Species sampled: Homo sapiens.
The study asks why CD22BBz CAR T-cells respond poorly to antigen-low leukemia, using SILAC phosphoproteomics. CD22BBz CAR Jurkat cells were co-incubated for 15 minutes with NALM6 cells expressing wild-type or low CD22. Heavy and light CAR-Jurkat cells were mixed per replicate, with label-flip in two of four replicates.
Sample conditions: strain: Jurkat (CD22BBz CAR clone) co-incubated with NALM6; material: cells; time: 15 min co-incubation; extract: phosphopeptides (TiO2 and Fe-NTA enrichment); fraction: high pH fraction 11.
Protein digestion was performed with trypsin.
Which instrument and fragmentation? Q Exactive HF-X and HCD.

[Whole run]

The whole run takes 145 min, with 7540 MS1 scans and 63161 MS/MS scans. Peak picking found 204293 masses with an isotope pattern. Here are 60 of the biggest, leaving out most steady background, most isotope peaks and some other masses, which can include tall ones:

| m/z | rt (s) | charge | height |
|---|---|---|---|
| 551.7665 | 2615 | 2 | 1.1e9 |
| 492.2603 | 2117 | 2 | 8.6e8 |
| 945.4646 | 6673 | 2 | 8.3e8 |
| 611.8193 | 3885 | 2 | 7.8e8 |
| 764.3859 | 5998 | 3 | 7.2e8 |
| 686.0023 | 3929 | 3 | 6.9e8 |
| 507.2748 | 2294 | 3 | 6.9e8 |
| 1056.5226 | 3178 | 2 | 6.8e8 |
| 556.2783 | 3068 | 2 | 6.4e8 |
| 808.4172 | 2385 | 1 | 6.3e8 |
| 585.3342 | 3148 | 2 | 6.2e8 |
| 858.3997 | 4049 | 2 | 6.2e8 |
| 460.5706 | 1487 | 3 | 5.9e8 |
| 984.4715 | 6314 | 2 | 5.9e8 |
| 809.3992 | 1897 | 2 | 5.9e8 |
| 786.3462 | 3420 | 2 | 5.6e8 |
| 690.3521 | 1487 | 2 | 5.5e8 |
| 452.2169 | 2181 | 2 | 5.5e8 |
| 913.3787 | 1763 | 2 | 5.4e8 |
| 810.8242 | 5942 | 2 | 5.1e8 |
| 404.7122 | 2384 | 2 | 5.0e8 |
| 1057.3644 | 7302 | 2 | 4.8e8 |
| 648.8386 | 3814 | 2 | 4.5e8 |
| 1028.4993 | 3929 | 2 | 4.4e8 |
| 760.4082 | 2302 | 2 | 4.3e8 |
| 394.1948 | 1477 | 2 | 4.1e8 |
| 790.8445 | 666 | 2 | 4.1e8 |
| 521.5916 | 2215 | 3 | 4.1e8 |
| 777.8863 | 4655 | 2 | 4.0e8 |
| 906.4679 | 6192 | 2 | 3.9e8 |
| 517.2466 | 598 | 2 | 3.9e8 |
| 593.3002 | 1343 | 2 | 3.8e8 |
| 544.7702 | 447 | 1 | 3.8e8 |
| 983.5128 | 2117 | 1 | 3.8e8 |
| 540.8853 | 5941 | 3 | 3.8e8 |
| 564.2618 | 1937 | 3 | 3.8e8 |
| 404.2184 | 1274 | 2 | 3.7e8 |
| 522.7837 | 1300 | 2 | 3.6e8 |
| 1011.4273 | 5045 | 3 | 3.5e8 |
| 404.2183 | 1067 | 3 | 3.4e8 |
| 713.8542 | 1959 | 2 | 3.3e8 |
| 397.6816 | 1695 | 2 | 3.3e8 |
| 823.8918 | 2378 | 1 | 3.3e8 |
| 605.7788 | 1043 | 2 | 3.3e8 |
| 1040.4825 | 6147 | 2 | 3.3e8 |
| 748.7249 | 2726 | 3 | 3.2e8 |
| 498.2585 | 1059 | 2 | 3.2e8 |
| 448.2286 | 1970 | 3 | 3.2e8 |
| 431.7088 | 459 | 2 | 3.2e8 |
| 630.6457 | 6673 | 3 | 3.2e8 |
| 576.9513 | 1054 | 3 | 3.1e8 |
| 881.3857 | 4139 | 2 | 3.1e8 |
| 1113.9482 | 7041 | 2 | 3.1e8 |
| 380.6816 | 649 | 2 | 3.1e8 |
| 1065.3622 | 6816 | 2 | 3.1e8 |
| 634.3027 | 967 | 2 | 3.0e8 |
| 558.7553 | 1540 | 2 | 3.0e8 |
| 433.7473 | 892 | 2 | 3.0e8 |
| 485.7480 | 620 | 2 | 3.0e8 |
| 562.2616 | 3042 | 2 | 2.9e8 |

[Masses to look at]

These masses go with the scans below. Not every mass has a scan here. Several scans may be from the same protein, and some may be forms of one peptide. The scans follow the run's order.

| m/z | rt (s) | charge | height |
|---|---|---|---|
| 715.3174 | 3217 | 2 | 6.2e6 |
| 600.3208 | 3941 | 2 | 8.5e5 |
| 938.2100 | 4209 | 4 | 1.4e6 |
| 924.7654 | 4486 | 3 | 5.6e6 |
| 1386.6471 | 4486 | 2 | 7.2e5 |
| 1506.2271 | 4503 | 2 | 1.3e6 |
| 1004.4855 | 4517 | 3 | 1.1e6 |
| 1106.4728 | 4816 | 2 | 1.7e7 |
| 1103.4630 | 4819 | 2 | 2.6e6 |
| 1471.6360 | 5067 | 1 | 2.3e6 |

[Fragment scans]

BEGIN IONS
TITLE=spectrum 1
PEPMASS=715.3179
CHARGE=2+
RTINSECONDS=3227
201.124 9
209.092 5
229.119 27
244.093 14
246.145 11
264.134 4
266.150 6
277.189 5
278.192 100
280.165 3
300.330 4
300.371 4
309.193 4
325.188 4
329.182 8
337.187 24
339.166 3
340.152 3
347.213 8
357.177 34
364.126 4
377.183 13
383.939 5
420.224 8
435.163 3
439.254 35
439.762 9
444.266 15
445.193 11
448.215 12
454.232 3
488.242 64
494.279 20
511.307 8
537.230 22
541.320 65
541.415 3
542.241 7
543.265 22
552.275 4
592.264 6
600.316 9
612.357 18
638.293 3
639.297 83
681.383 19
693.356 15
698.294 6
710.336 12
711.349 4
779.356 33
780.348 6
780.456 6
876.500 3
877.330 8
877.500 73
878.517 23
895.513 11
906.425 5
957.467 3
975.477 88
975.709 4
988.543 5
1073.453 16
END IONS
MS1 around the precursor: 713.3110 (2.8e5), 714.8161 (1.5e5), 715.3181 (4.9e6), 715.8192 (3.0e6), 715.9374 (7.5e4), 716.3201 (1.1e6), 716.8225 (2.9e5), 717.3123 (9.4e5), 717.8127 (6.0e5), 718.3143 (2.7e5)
What it could be: {"LDQPVS(ph)APPS(ph)PR(+6)": "almost certain, 99%"}
Ions assigned:
201.124 → a2
229.119 → b2
244.093 → int DQ
266.150 → int APP
278.192 → y2
325.188 → int QPV
329.182 → a3
339.166 → b3-H2O
340.152 → b3-NH3
347.213 → y3-H3PO4
357.177 → b3
364.126 → int PVS(ph)
435.163 → int PVS(ph)A
444.266 → y4-H3PO4
445.193 → y3
454.232 → b4
488.242 → y9-H3PO4 2+
537.230 → y9 2+
541.320 → y5-H3PO4
542.241 → y4
552.275 → y10-H3PO4 2+
612.357 → y6-H3PO4
639.297 → y5
693.356 → b7-H3PO4
710.336 → y6
779.356 → y7-H3PO4
877.330 → y7
975.477 → y9-H3PO4
1073.453 → y9

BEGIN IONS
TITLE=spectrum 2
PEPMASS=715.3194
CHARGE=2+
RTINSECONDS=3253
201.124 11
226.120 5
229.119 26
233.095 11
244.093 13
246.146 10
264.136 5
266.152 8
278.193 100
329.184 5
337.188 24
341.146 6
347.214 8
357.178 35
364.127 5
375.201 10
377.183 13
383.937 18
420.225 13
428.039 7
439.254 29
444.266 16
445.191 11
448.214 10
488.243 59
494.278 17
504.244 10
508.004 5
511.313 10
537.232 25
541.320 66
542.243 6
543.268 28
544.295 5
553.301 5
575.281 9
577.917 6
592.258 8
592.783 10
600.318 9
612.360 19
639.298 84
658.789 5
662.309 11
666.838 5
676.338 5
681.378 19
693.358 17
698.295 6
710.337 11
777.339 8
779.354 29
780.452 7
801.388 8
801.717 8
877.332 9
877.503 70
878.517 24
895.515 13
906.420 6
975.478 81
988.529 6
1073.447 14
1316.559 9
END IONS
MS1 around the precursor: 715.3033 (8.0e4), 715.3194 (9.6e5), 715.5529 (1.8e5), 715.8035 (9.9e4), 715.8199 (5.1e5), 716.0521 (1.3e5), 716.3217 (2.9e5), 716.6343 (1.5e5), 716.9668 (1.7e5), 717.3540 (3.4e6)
The same precursor as scan 1 and at about the same time. Shared peaks include that scan's y2, y3, y4, y5, y6, y7, y9 and y9 2+.
What it could be: {"LDQPVS(ph)APPS(ph)PR(+6)": "almost certain, 99%"}
Ions assigned:
201.124 → a2
226.120 → int QP
229.119 → b2
244.093 → int DQ
266.152 → int APP
278.193 → y2
329.184 → a3
341.146 → int DQP
347.214 → y3-H3PO4
357.178 → b3
364.127 → int PVS(ph)
444.266 → y4-H3PO4
445.191 → y3
488.243 → y9-H3PO4 2+
537.232 → y9 2+
541.320 → y5-H3PO4
542.243 → y4
553.301 → b5
592.258 → y10-H2O 2+
612.360 → y6-H3PO4
639.298 → y5
693.358 → b7-H3PO4
710.337 → y6
779.354 → y7-H3PO4
877.332 → y7
975.478 → y9-H3PO4
1073.447 → y9

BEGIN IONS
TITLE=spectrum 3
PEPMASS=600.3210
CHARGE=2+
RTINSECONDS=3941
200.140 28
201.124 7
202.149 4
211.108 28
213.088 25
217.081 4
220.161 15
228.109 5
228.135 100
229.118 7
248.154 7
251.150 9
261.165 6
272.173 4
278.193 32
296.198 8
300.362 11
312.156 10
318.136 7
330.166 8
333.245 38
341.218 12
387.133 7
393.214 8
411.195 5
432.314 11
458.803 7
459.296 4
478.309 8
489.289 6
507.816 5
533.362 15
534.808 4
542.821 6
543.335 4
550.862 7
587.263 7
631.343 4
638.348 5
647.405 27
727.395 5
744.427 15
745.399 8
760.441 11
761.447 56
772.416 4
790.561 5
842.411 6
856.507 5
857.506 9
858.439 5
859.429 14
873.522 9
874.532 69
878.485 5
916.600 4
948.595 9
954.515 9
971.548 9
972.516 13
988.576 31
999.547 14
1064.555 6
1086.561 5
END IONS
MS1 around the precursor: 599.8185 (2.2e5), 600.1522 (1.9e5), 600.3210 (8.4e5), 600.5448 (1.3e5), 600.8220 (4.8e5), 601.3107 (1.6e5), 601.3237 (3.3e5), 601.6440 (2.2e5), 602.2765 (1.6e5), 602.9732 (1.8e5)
What it could be: {"LNLNNTVLS(ph)K(+4)": "almost certain, 98%"}
Ions assigned:
200.140 → a2
201.124 → int TV
211.108 → b2-NH3
220.161 → y2-H3PO4
228.135 → b2
318.136 → y2
333.245 → y3-H3PO4
341.218 → b3
432.314 → y4-H3PO4
533.362 → y5-H3PO4
631.343 → y5
647.405 → y6-H3PO4
761.447 → y7-H3PO4
842.411 → y7-NH3
859.429 → y7
874.532 → y8-H3PO4
954.515 → y8-H2O
972.516 → y8
988.576 → y9-H3PO4
1086.561 → y9

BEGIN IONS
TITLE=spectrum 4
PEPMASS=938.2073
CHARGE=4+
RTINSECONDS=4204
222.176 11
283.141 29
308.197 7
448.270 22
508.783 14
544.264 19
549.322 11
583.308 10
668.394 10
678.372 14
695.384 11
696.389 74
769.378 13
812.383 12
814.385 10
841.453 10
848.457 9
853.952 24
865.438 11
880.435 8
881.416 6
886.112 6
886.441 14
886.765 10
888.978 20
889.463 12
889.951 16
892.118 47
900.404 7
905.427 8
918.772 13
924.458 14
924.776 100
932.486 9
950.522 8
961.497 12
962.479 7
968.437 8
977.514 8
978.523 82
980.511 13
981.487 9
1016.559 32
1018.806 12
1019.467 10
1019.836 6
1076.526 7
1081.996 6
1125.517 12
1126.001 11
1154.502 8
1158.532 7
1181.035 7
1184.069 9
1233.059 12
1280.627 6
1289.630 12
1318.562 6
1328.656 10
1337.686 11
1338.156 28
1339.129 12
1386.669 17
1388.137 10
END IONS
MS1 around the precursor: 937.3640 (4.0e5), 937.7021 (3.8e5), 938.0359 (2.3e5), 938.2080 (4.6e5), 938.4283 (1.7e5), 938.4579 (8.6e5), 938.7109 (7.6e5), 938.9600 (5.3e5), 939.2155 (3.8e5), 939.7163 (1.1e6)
What it could be: {"TGK(+4)EYIPGQPPLSQSSDSS(ph)PTR(+6)NSEPAGLETPEAK(+4)": "about even, 50%", "TGK(+4)EYIPGQPPLSQSS(ph)DSSPTR(+6)NSEPAGLETPEAK(+4)": "less likely, 20%", "TGK(+4)EYIPGQPPLSQSSDS(ph)SPTR(+6)NSEPAGLETPEAK(+4)": "less likely, 15%", "TGK(+4)EYIPGQPPLSQS(ph)SDSSPTR(+6)NSEPAGLETPEAK(+4)": "less likely, 5%"}
The site of the modification is ambiguous.
Ions assigned (first sequence):
222.176 → y2
283.141 → int PGQ
308.197 → int PPL
448.270 → y4
508.783 → y10 2+
549.322 → y5
583.308 → b5
668.394 → a6
678.372 → y6
696.389 → b6
848.457 → y8
853.952 → y16 2+
886.441 → b17-H2O 2+
924.776 → y26 3+
950.522 → a9
961.497 → b9-NH3
978.523 → b9
1016.559 → y10
1018.806 → y29 3+
1076.526 → y21-H3PO4 2+
1081.996 → y20 2+
1125.517 → y21 2+
1181.035 → y22-NH3 2+
1184.069 → y23-H3PO4 2+
1233.059 → y23 2+
1328.656 → y13-H2O
1337.686 → y26-H3PO4 2+
1386.669 → y26 2+

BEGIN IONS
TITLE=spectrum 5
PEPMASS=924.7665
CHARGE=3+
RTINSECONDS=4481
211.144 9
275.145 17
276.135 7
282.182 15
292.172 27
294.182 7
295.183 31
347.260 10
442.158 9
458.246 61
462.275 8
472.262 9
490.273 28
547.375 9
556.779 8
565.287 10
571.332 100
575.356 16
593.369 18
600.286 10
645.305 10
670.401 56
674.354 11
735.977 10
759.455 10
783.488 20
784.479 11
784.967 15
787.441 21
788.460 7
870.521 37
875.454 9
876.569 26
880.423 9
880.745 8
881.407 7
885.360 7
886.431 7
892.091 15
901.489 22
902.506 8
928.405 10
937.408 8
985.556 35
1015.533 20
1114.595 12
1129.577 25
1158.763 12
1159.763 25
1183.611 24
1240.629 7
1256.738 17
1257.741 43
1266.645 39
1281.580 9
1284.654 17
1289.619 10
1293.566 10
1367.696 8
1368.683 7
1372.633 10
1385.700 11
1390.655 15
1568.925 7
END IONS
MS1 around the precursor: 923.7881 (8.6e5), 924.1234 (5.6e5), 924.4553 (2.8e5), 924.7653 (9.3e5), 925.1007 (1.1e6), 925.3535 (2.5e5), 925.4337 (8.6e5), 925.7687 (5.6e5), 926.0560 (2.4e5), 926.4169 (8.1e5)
What it could be: {"ER(+6)PTPSLNNNC(cam)TTS(ph)EDSLVLYNR(+6)": "almost certain, 98%"}
Ions assigned:
275.145 → b2-NH3
292.172 → b2
295.183 → y2
458.246 → y3
472.262 → b4-H2O
490.273 → b4
556.779 → b10-NH3 2+
565.287 → b10 2+
571.332 → y4
645.305 → b11 2+
670.401 → y5
674.354 → b6
783.488 → y6
787.441 → b7
870.521 → y7
885.360 → b15-H2O 2+
892.091 → precursor-H3PO4 3+
901.489 → b8
985.556 → y8
1015.533 → b9
1114.595 → y9
1129.577 → b10
1183.611 → y10-H3PO4
1281.580 → y10
1284.654 → y11-H3PO4
1289.619 → b11
1372.633 → b12-H2O
1385.700 → y12-H3PO4
1390.655 → b12

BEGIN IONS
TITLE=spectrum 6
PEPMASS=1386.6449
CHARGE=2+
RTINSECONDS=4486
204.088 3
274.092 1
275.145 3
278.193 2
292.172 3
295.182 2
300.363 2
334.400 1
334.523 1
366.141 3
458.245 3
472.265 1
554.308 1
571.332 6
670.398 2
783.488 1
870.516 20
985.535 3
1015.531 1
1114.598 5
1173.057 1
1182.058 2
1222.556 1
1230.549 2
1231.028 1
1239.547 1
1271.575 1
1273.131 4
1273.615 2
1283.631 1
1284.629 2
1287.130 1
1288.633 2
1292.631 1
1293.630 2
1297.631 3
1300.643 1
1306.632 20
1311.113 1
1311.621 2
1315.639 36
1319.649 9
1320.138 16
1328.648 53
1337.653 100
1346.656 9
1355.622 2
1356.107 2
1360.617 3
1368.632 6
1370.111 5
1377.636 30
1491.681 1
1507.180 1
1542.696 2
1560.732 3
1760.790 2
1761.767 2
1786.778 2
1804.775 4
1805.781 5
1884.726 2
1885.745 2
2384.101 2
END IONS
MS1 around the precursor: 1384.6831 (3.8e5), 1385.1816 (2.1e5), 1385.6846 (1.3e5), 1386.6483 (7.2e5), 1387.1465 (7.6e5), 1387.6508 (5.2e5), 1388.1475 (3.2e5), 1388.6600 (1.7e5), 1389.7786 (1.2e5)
Same neutral mass as scan 5, in a different charge state and at about the same time. Recurring here: that scan's y2, y3, y4, y5, y6, y7, y8 and y9.
What it could be: {"ER(+6)PTPSLNNNC(cam)TTS(ph)EDSLVLYNR(+6)": "more likely than not, 80%", "ER(+6)PTPSLNNNC(cam)T(ph)TSEDSLVLYNR(+6)": "less likely, 10%", "ER(+6)PTPSLNNNC(cam)TT(ph)SEDSLVLYNR(+6)": "less likely, 5%"}
The site of the modification is ambiguous.
Ions assigned (first sequence):
275.145 → b2-NH3
292.172 → b2
295.182 → y2
458.245 → y3
472.265 → b4-H2O
554.308 → y4-NH3
571.332 → y4
670.398 → y5
783.488 → y6
870.516 → y7
985.535 → y8
1015.531 → b9
1114.598 → y9
1230.549 → b21-H2O 2+
1231.028 → b21-NH3 2+
1239.547 → b21 2+
1271.575 → b11-H2O
1273.131 → y22-H3PO4 2+
1337.653 → precursor-H3PO4 2+
1377.636 → precursor-H2O 2+
1491.681 → b13
1560.732 → b14-H3PO4
1804.775 → b16-H3PO4
1805.781 → b16-H3PO4 M+1
1884.726 → b16-H2O
1885.745 → b16-NH3

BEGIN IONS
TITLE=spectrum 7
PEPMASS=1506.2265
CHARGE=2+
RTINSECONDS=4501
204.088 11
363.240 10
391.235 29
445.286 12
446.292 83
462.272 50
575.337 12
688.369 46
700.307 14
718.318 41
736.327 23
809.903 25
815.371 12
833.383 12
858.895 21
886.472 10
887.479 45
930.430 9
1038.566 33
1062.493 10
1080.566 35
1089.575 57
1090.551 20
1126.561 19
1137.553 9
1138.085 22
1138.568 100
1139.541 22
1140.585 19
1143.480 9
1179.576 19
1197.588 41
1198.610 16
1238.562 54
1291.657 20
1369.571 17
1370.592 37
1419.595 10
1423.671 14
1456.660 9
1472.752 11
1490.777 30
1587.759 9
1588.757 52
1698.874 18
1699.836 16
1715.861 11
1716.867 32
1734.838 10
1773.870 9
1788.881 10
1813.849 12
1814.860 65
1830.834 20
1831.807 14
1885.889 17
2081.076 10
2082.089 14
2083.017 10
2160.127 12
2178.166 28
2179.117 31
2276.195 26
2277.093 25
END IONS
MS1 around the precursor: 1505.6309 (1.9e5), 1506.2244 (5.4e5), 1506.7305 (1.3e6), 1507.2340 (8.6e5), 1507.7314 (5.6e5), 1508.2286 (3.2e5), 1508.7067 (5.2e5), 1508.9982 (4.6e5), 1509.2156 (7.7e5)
What it could be: {"YGGSVGSQPPPVAPEPGPVPSS(ph)PSQEPPTK(+4)": "more likely than not, 80%", "YGGSVGSQPPPVAPEPGPVPS(ph)SPSQEPPTK(+4)": "less likely, 10%"}
The site of the modification is ambiguous.
Ions assigned (first sequence):
391.235 → int PPPV
446.292 → y4
462.272 → int PPPVA
575.337 → y5
718.318 → b8-H2O
736.327 → b8
815.371 → b9-H2O
833.383 → b9
887.479 → y8
930.430 → b10
1089.575 → y22-H3PO4 2+
1126.561 → b12
1138.568 → y22 2+
1140.585 → y11-H3PO4
1179.576 → b13-H2O
1197.588 → b13
1238.562 → y11
1423.671 → b15
1490.777 → y15-H3PO4
1588.757 → y15
1716.867 → y17-H3PO4
1773.870 → b19
1814.860 → y17
1885.889 → y18
2081.076 → y21-H3PO4
2082.089 → y21-H3PO4 M+1
2178.166 → y22-H3PO4

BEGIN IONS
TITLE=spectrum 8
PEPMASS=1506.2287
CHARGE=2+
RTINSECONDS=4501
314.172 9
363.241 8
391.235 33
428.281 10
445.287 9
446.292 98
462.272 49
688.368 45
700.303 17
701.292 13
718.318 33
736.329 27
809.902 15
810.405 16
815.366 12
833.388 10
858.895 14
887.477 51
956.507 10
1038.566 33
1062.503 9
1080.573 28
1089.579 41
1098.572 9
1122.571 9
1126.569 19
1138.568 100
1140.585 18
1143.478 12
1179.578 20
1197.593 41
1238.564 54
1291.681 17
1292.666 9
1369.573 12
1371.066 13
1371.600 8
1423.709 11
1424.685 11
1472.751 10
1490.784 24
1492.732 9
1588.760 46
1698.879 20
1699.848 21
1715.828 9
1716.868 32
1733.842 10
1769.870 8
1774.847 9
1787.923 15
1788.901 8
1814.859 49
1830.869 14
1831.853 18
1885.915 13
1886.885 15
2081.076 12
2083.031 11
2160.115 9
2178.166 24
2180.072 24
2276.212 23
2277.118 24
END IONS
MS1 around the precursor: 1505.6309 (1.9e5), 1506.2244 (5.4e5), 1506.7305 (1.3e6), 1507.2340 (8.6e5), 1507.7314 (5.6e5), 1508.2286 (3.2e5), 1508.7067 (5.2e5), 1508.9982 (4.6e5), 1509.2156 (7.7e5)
What it could be: {"YGGSVGSQPPPVAPEPGPVPSS(ph)PSQEPPTK(+4)": "highly likely, 85%"}
Ions assigned:
391.235 → int PPPV
428.281 → y4-H2O
446.292 → y4
462.272 → int PPPVA
718.318 → b8-H2O
736.329 → b8
810.405 → y16-H3PO4 2+
815.366 → b9-H2O
833.388 → b9
887.477 → y8
956.507 → y9-H3PO4
1089.579 → y22-H3PO4 2+
1126.569 → b12
1138.568 → y22 2+
1140.585 → y11-H3PO4
1179.578 → b13-H2O
1197.593 → b13
1238.564 → y11
1423.709 → b15
1424.685 → y29 2+
1490.784 → y15-H3PO4
1588.760 → y15
1716.868 → y17-H3PO4
1787.923 → y18-H3PO4
1814.859 → y17
1885.915 → y18
2081.076 → y21-H3PO4
2178.166 → y22-H3PO4

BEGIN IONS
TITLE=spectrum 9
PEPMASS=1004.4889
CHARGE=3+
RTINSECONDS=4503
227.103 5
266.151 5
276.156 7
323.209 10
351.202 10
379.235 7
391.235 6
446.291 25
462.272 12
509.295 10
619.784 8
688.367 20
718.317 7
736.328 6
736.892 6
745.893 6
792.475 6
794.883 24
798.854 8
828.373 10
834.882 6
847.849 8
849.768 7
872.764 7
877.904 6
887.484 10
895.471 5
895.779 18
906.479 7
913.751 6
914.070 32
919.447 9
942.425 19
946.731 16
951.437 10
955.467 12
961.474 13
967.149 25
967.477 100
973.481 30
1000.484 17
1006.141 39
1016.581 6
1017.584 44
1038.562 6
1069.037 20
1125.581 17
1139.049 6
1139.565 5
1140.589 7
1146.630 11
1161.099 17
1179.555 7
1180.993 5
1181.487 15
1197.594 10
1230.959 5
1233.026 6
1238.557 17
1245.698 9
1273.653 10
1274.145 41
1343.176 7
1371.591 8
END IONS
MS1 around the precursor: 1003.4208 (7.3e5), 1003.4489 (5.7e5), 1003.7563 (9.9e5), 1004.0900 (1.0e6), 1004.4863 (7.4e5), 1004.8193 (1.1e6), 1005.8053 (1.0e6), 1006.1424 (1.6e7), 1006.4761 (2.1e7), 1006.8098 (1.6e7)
What it could be: {"YGGSVGSQPPPVAPEPGPVPSS(ph)PSQEPPTK(+4)": "about even, 45%", "YGGSVGSQPPPVAPEPGPVPS(ph)SPSQEPPTK(+4)": "less likely, 15%"}
The site of the modification is ambiguous.
Ions assigned (first sequence):
446.291 → y4
619.784 → y11 2+
718.317 → b8-H2O
736.328 → b8
745.893 → y15-H3PO4 2+
794.883 → y15 2+
887.484 → y8
1140.589 → y11-H3PO4
1197.594 → b13
1238.557 → y11

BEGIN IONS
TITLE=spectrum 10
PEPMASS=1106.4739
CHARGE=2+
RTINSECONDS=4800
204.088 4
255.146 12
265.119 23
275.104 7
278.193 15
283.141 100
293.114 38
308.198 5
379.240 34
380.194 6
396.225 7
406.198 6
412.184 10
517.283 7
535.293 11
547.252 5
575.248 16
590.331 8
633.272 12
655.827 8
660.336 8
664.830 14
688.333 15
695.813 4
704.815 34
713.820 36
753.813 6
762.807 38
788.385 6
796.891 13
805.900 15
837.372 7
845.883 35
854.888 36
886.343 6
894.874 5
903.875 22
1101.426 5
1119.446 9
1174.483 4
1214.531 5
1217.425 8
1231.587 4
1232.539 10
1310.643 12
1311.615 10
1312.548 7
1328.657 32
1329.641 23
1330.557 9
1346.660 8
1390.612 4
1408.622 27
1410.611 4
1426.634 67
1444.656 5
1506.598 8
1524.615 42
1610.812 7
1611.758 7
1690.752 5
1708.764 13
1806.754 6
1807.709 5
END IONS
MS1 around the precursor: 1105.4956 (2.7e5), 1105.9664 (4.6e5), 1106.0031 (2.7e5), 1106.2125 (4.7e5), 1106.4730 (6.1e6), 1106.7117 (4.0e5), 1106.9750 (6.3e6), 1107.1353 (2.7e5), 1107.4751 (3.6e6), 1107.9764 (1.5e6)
What it could be: {"EYIPGQPPLSQS(ph)SDSS(ph)PTR(+6)": "less likely, 25%", "EYIPGQPPLS(ph)QSSDSS(ph)PTR(+6)": "less likely, 25%", "EYIPGQPPLSQSS(ph)DSS(ph)PTR(+6)": "less likely, 15%", "EYIPGQPPLSQS(ph)SDS(ph)SPTR(+6)": "less likely, 10%"}
The site of the modification is ambiguous.
Ions assigned (first sequence):
265.119 → a2
275.104 → b2-H2O
283.141 → int PGQ
293.114 → b2
308.198 → int PPL
379.240 → y3
380.194 → int PGQP
396.225 → int IPGQ
406.198 → b3
535.293 → y5-H3PO4
590.331 → int PGQPPL
633.272 → y5
660.336 → a6
688.333 → b6
713.820 → y13-H3PO4 2+
762.807 → y13 2+
854.888 → y16-H3PO4 2+
894.874 → y16-H2O 2+
903.875 → y16 2+
1119.446 → y10-H3PO4
1217.425 → y10
1232.539 → y11-H3PO4
1426.634 → y13-H3PO4
1506.598 → y13-H2O
1524.615 → y13
1708.764 → y16-H3PO4
1806.754 → y16

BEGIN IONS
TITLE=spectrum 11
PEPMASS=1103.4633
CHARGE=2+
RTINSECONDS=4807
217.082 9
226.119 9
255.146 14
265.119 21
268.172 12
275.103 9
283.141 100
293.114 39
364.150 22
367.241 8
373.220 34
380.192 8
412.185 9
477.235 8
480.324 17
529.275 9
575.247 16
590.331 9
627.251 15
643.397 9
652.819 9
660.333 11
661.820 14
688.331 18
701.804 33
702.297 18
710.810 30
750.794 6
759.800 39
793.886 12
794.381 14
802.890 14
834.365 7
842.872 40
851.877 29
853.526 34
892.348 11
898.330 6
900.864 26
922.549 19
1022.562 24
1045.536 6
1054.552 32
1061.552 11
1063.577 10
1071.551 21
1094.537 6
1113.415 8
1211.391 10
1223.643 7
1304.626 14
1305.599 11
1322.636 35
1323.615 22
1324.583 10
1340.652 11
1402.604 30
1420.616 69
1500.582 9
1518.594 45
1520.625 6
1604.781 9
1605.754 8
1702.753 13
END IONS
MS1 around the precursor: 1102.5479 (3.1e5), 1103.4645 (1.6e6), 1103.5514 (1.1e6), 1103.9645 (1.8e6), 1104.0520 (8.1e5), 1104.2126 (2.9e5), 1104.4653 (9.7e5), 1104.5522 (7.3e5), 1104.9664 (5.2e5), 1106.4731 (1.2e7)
What it could be: {"EYIPGQPPLSQS(ph)SDSS(ph)PTR": "about even, 40%", "EYIPGQPPLSQSS(ph)DSS(ph)PTR": "less likely, 20%", "EYIPGQPPLSQS(ph)SDS(ph)SPTR": "less likely, 10%", "EYIPGQPPLS(ph)QSSDSS(ph)PTR": "less likely, 5%"}
The site of the modification is ambiguous.
Ions assigned (first sequence):
265.119 → a2
275.103 → b2-H2O
283.141 → int PGQ
293.114 → b2
373.220 → y3
380.192 → int PGQP
529.275 → y5-H3PO4
590.331 → int PGQPPL
627.251 → y5
660.333 → a6
688.331 → b6
710.810 → y13-H3PO4 2+
750.794 → y13-H2O 2+
759.800 → y13 2+
851.877 → y16-H3PO4 2+
892.348 → y16-NH3 2+
898.330 → y8-H3PO4
900.864 → y16 2+
1113.415 → y10-H3PO4
1211.391 → y10
1420.616 → y13-H3PO4
1500.582 → y13-H2O
1518.594 → y13
1702.753 → y16-H3PO4

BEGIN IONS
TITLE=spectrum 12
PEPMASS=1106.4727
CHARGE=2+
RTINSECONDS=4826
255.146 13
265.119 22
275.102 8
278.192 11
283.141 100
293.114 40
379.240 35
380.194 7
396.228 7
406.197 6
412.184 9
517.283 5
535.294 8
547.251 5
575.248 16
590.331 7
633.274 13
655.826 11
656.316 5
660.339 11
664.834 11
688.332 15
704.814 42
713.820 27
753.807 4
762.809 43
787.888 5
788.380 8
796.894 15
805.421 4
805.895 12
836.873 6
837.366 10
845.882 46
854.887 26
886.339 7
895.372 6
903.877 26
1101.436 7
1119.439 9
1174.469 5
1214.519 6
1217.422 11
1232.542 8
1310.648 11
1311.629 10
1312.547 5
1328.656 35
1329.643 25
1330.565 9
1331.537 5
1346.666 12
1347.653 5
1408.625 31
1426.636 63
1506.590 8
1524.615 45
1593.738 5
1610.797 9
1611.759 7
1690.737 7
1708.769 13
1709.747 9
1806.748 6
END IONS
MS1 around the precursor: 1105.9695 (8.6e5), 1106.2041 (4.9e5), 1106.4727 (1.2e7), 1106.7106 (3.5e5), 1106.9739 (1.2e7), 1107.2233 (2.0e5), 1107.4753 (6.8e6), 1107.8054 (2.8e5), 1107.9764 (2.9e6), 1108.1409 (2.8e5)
What it could be: {"EYIPGQPPLSQS(ph)SDSS(ph)PTR(+6)": "less likely, 25%", "EYIPGQPPLS(ph)QSSDSS(ph)PTR(+6)": "less likely, 25%", "EYIPGQPPLSQSS(ph)DSS(ph)PTR(+6)": "less likely, 15%", "EYIPGQPPLS(ph)QSSDS(ph)SPTR(+6)": "less likely, 10%"}
The site of the modification is ambiguous.
Ions assigned (first sequence):
265.119 → a2
275.102 → b2-H2O
283.141 → int PGQ
293.114 → b2
379.240 → y3
380.194 → int PGQP
396.228 → int IPGQ
406.197 → b3
535.294 → y5-H3PO4
590.331 → int PGQPPL
633.274 → y5
660.339 → a6
688.332 → b6
713.820 → y13-H3PO4 2+
753.807 → y13-H2O 2+
762.809 → y13 2+
854.887 → y16-H3PO4 2+
895.372 → y16-NH3 2+
903.877 → y16 2+
1119.439 → y10-H3PO4
1217.422 → y10
1426.636 → y13-H3PO4
1506.590 → y13-H2O
1524.615 → y13
1708.769 → y16-H3PO4
1806.748 → y16

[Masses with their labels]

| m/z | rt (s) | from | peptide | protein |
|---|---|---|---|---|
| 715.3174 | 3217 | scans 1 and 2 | LDQPVS(ph)APPS(ph)PR(+6) | CCDC6 |
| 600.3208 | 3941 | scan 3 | LNLNNTVLS(ph)K(+4) | EPRS1 |
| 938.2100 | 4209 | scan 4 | TGK(+4)EYIPGQPPLSQSSDSS(ph)PTR(+6)NSEPAGLETPEAK(+4) (site uncertain) | EPRS1 |
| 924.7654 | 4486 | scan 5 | ER(+6)PTPSLNNNC(cam)TTS(ph)EDSLVLYNR(+6) | EPRS1 |
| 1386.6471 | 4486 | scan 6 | ER(+6)PTPSLNNNC(cam)TTS(ph)EDSLVLYNR(+6) (site uncertain) | EPRS1 |
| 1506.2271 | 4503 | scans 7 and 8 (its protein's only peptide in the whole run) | YGGSVGSQPPPVAPEPGPVPSS(ph)PSQEPPTK(+4) | UBXN1 (rests on one peptide) |
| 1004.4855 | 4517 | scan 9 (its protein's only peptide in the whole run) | YGGSVGSQPPPVAPEPGPVPSS(ph)PSQEPPTK(+4) (only a guess) | UBXN1, if the peptide is right (rests on one peptide) |
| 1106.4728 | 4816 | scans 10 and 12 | EYIPGQPPLSQS(ph)SDSS(ph)PTR(+6) (only a guess) | EPRS1, if the peptide is right |
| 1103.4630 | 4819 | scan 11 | EYIPGQPPLSQS(ph)SDSS(ph)PTR (only a guess) | EPRS1, if the peptide is right |
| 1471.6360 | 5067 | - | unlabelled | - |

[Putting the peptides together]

- Scans 3, 4, 5 and 6: 3 peptides of Bifunctional glutamate/proline--tRNA ligase (EPRS1, P07814). These scans cover residues 426-435, 734-756 and 868-902 of its 1512 residues. Scans 10, 11 and 12 may belong here too.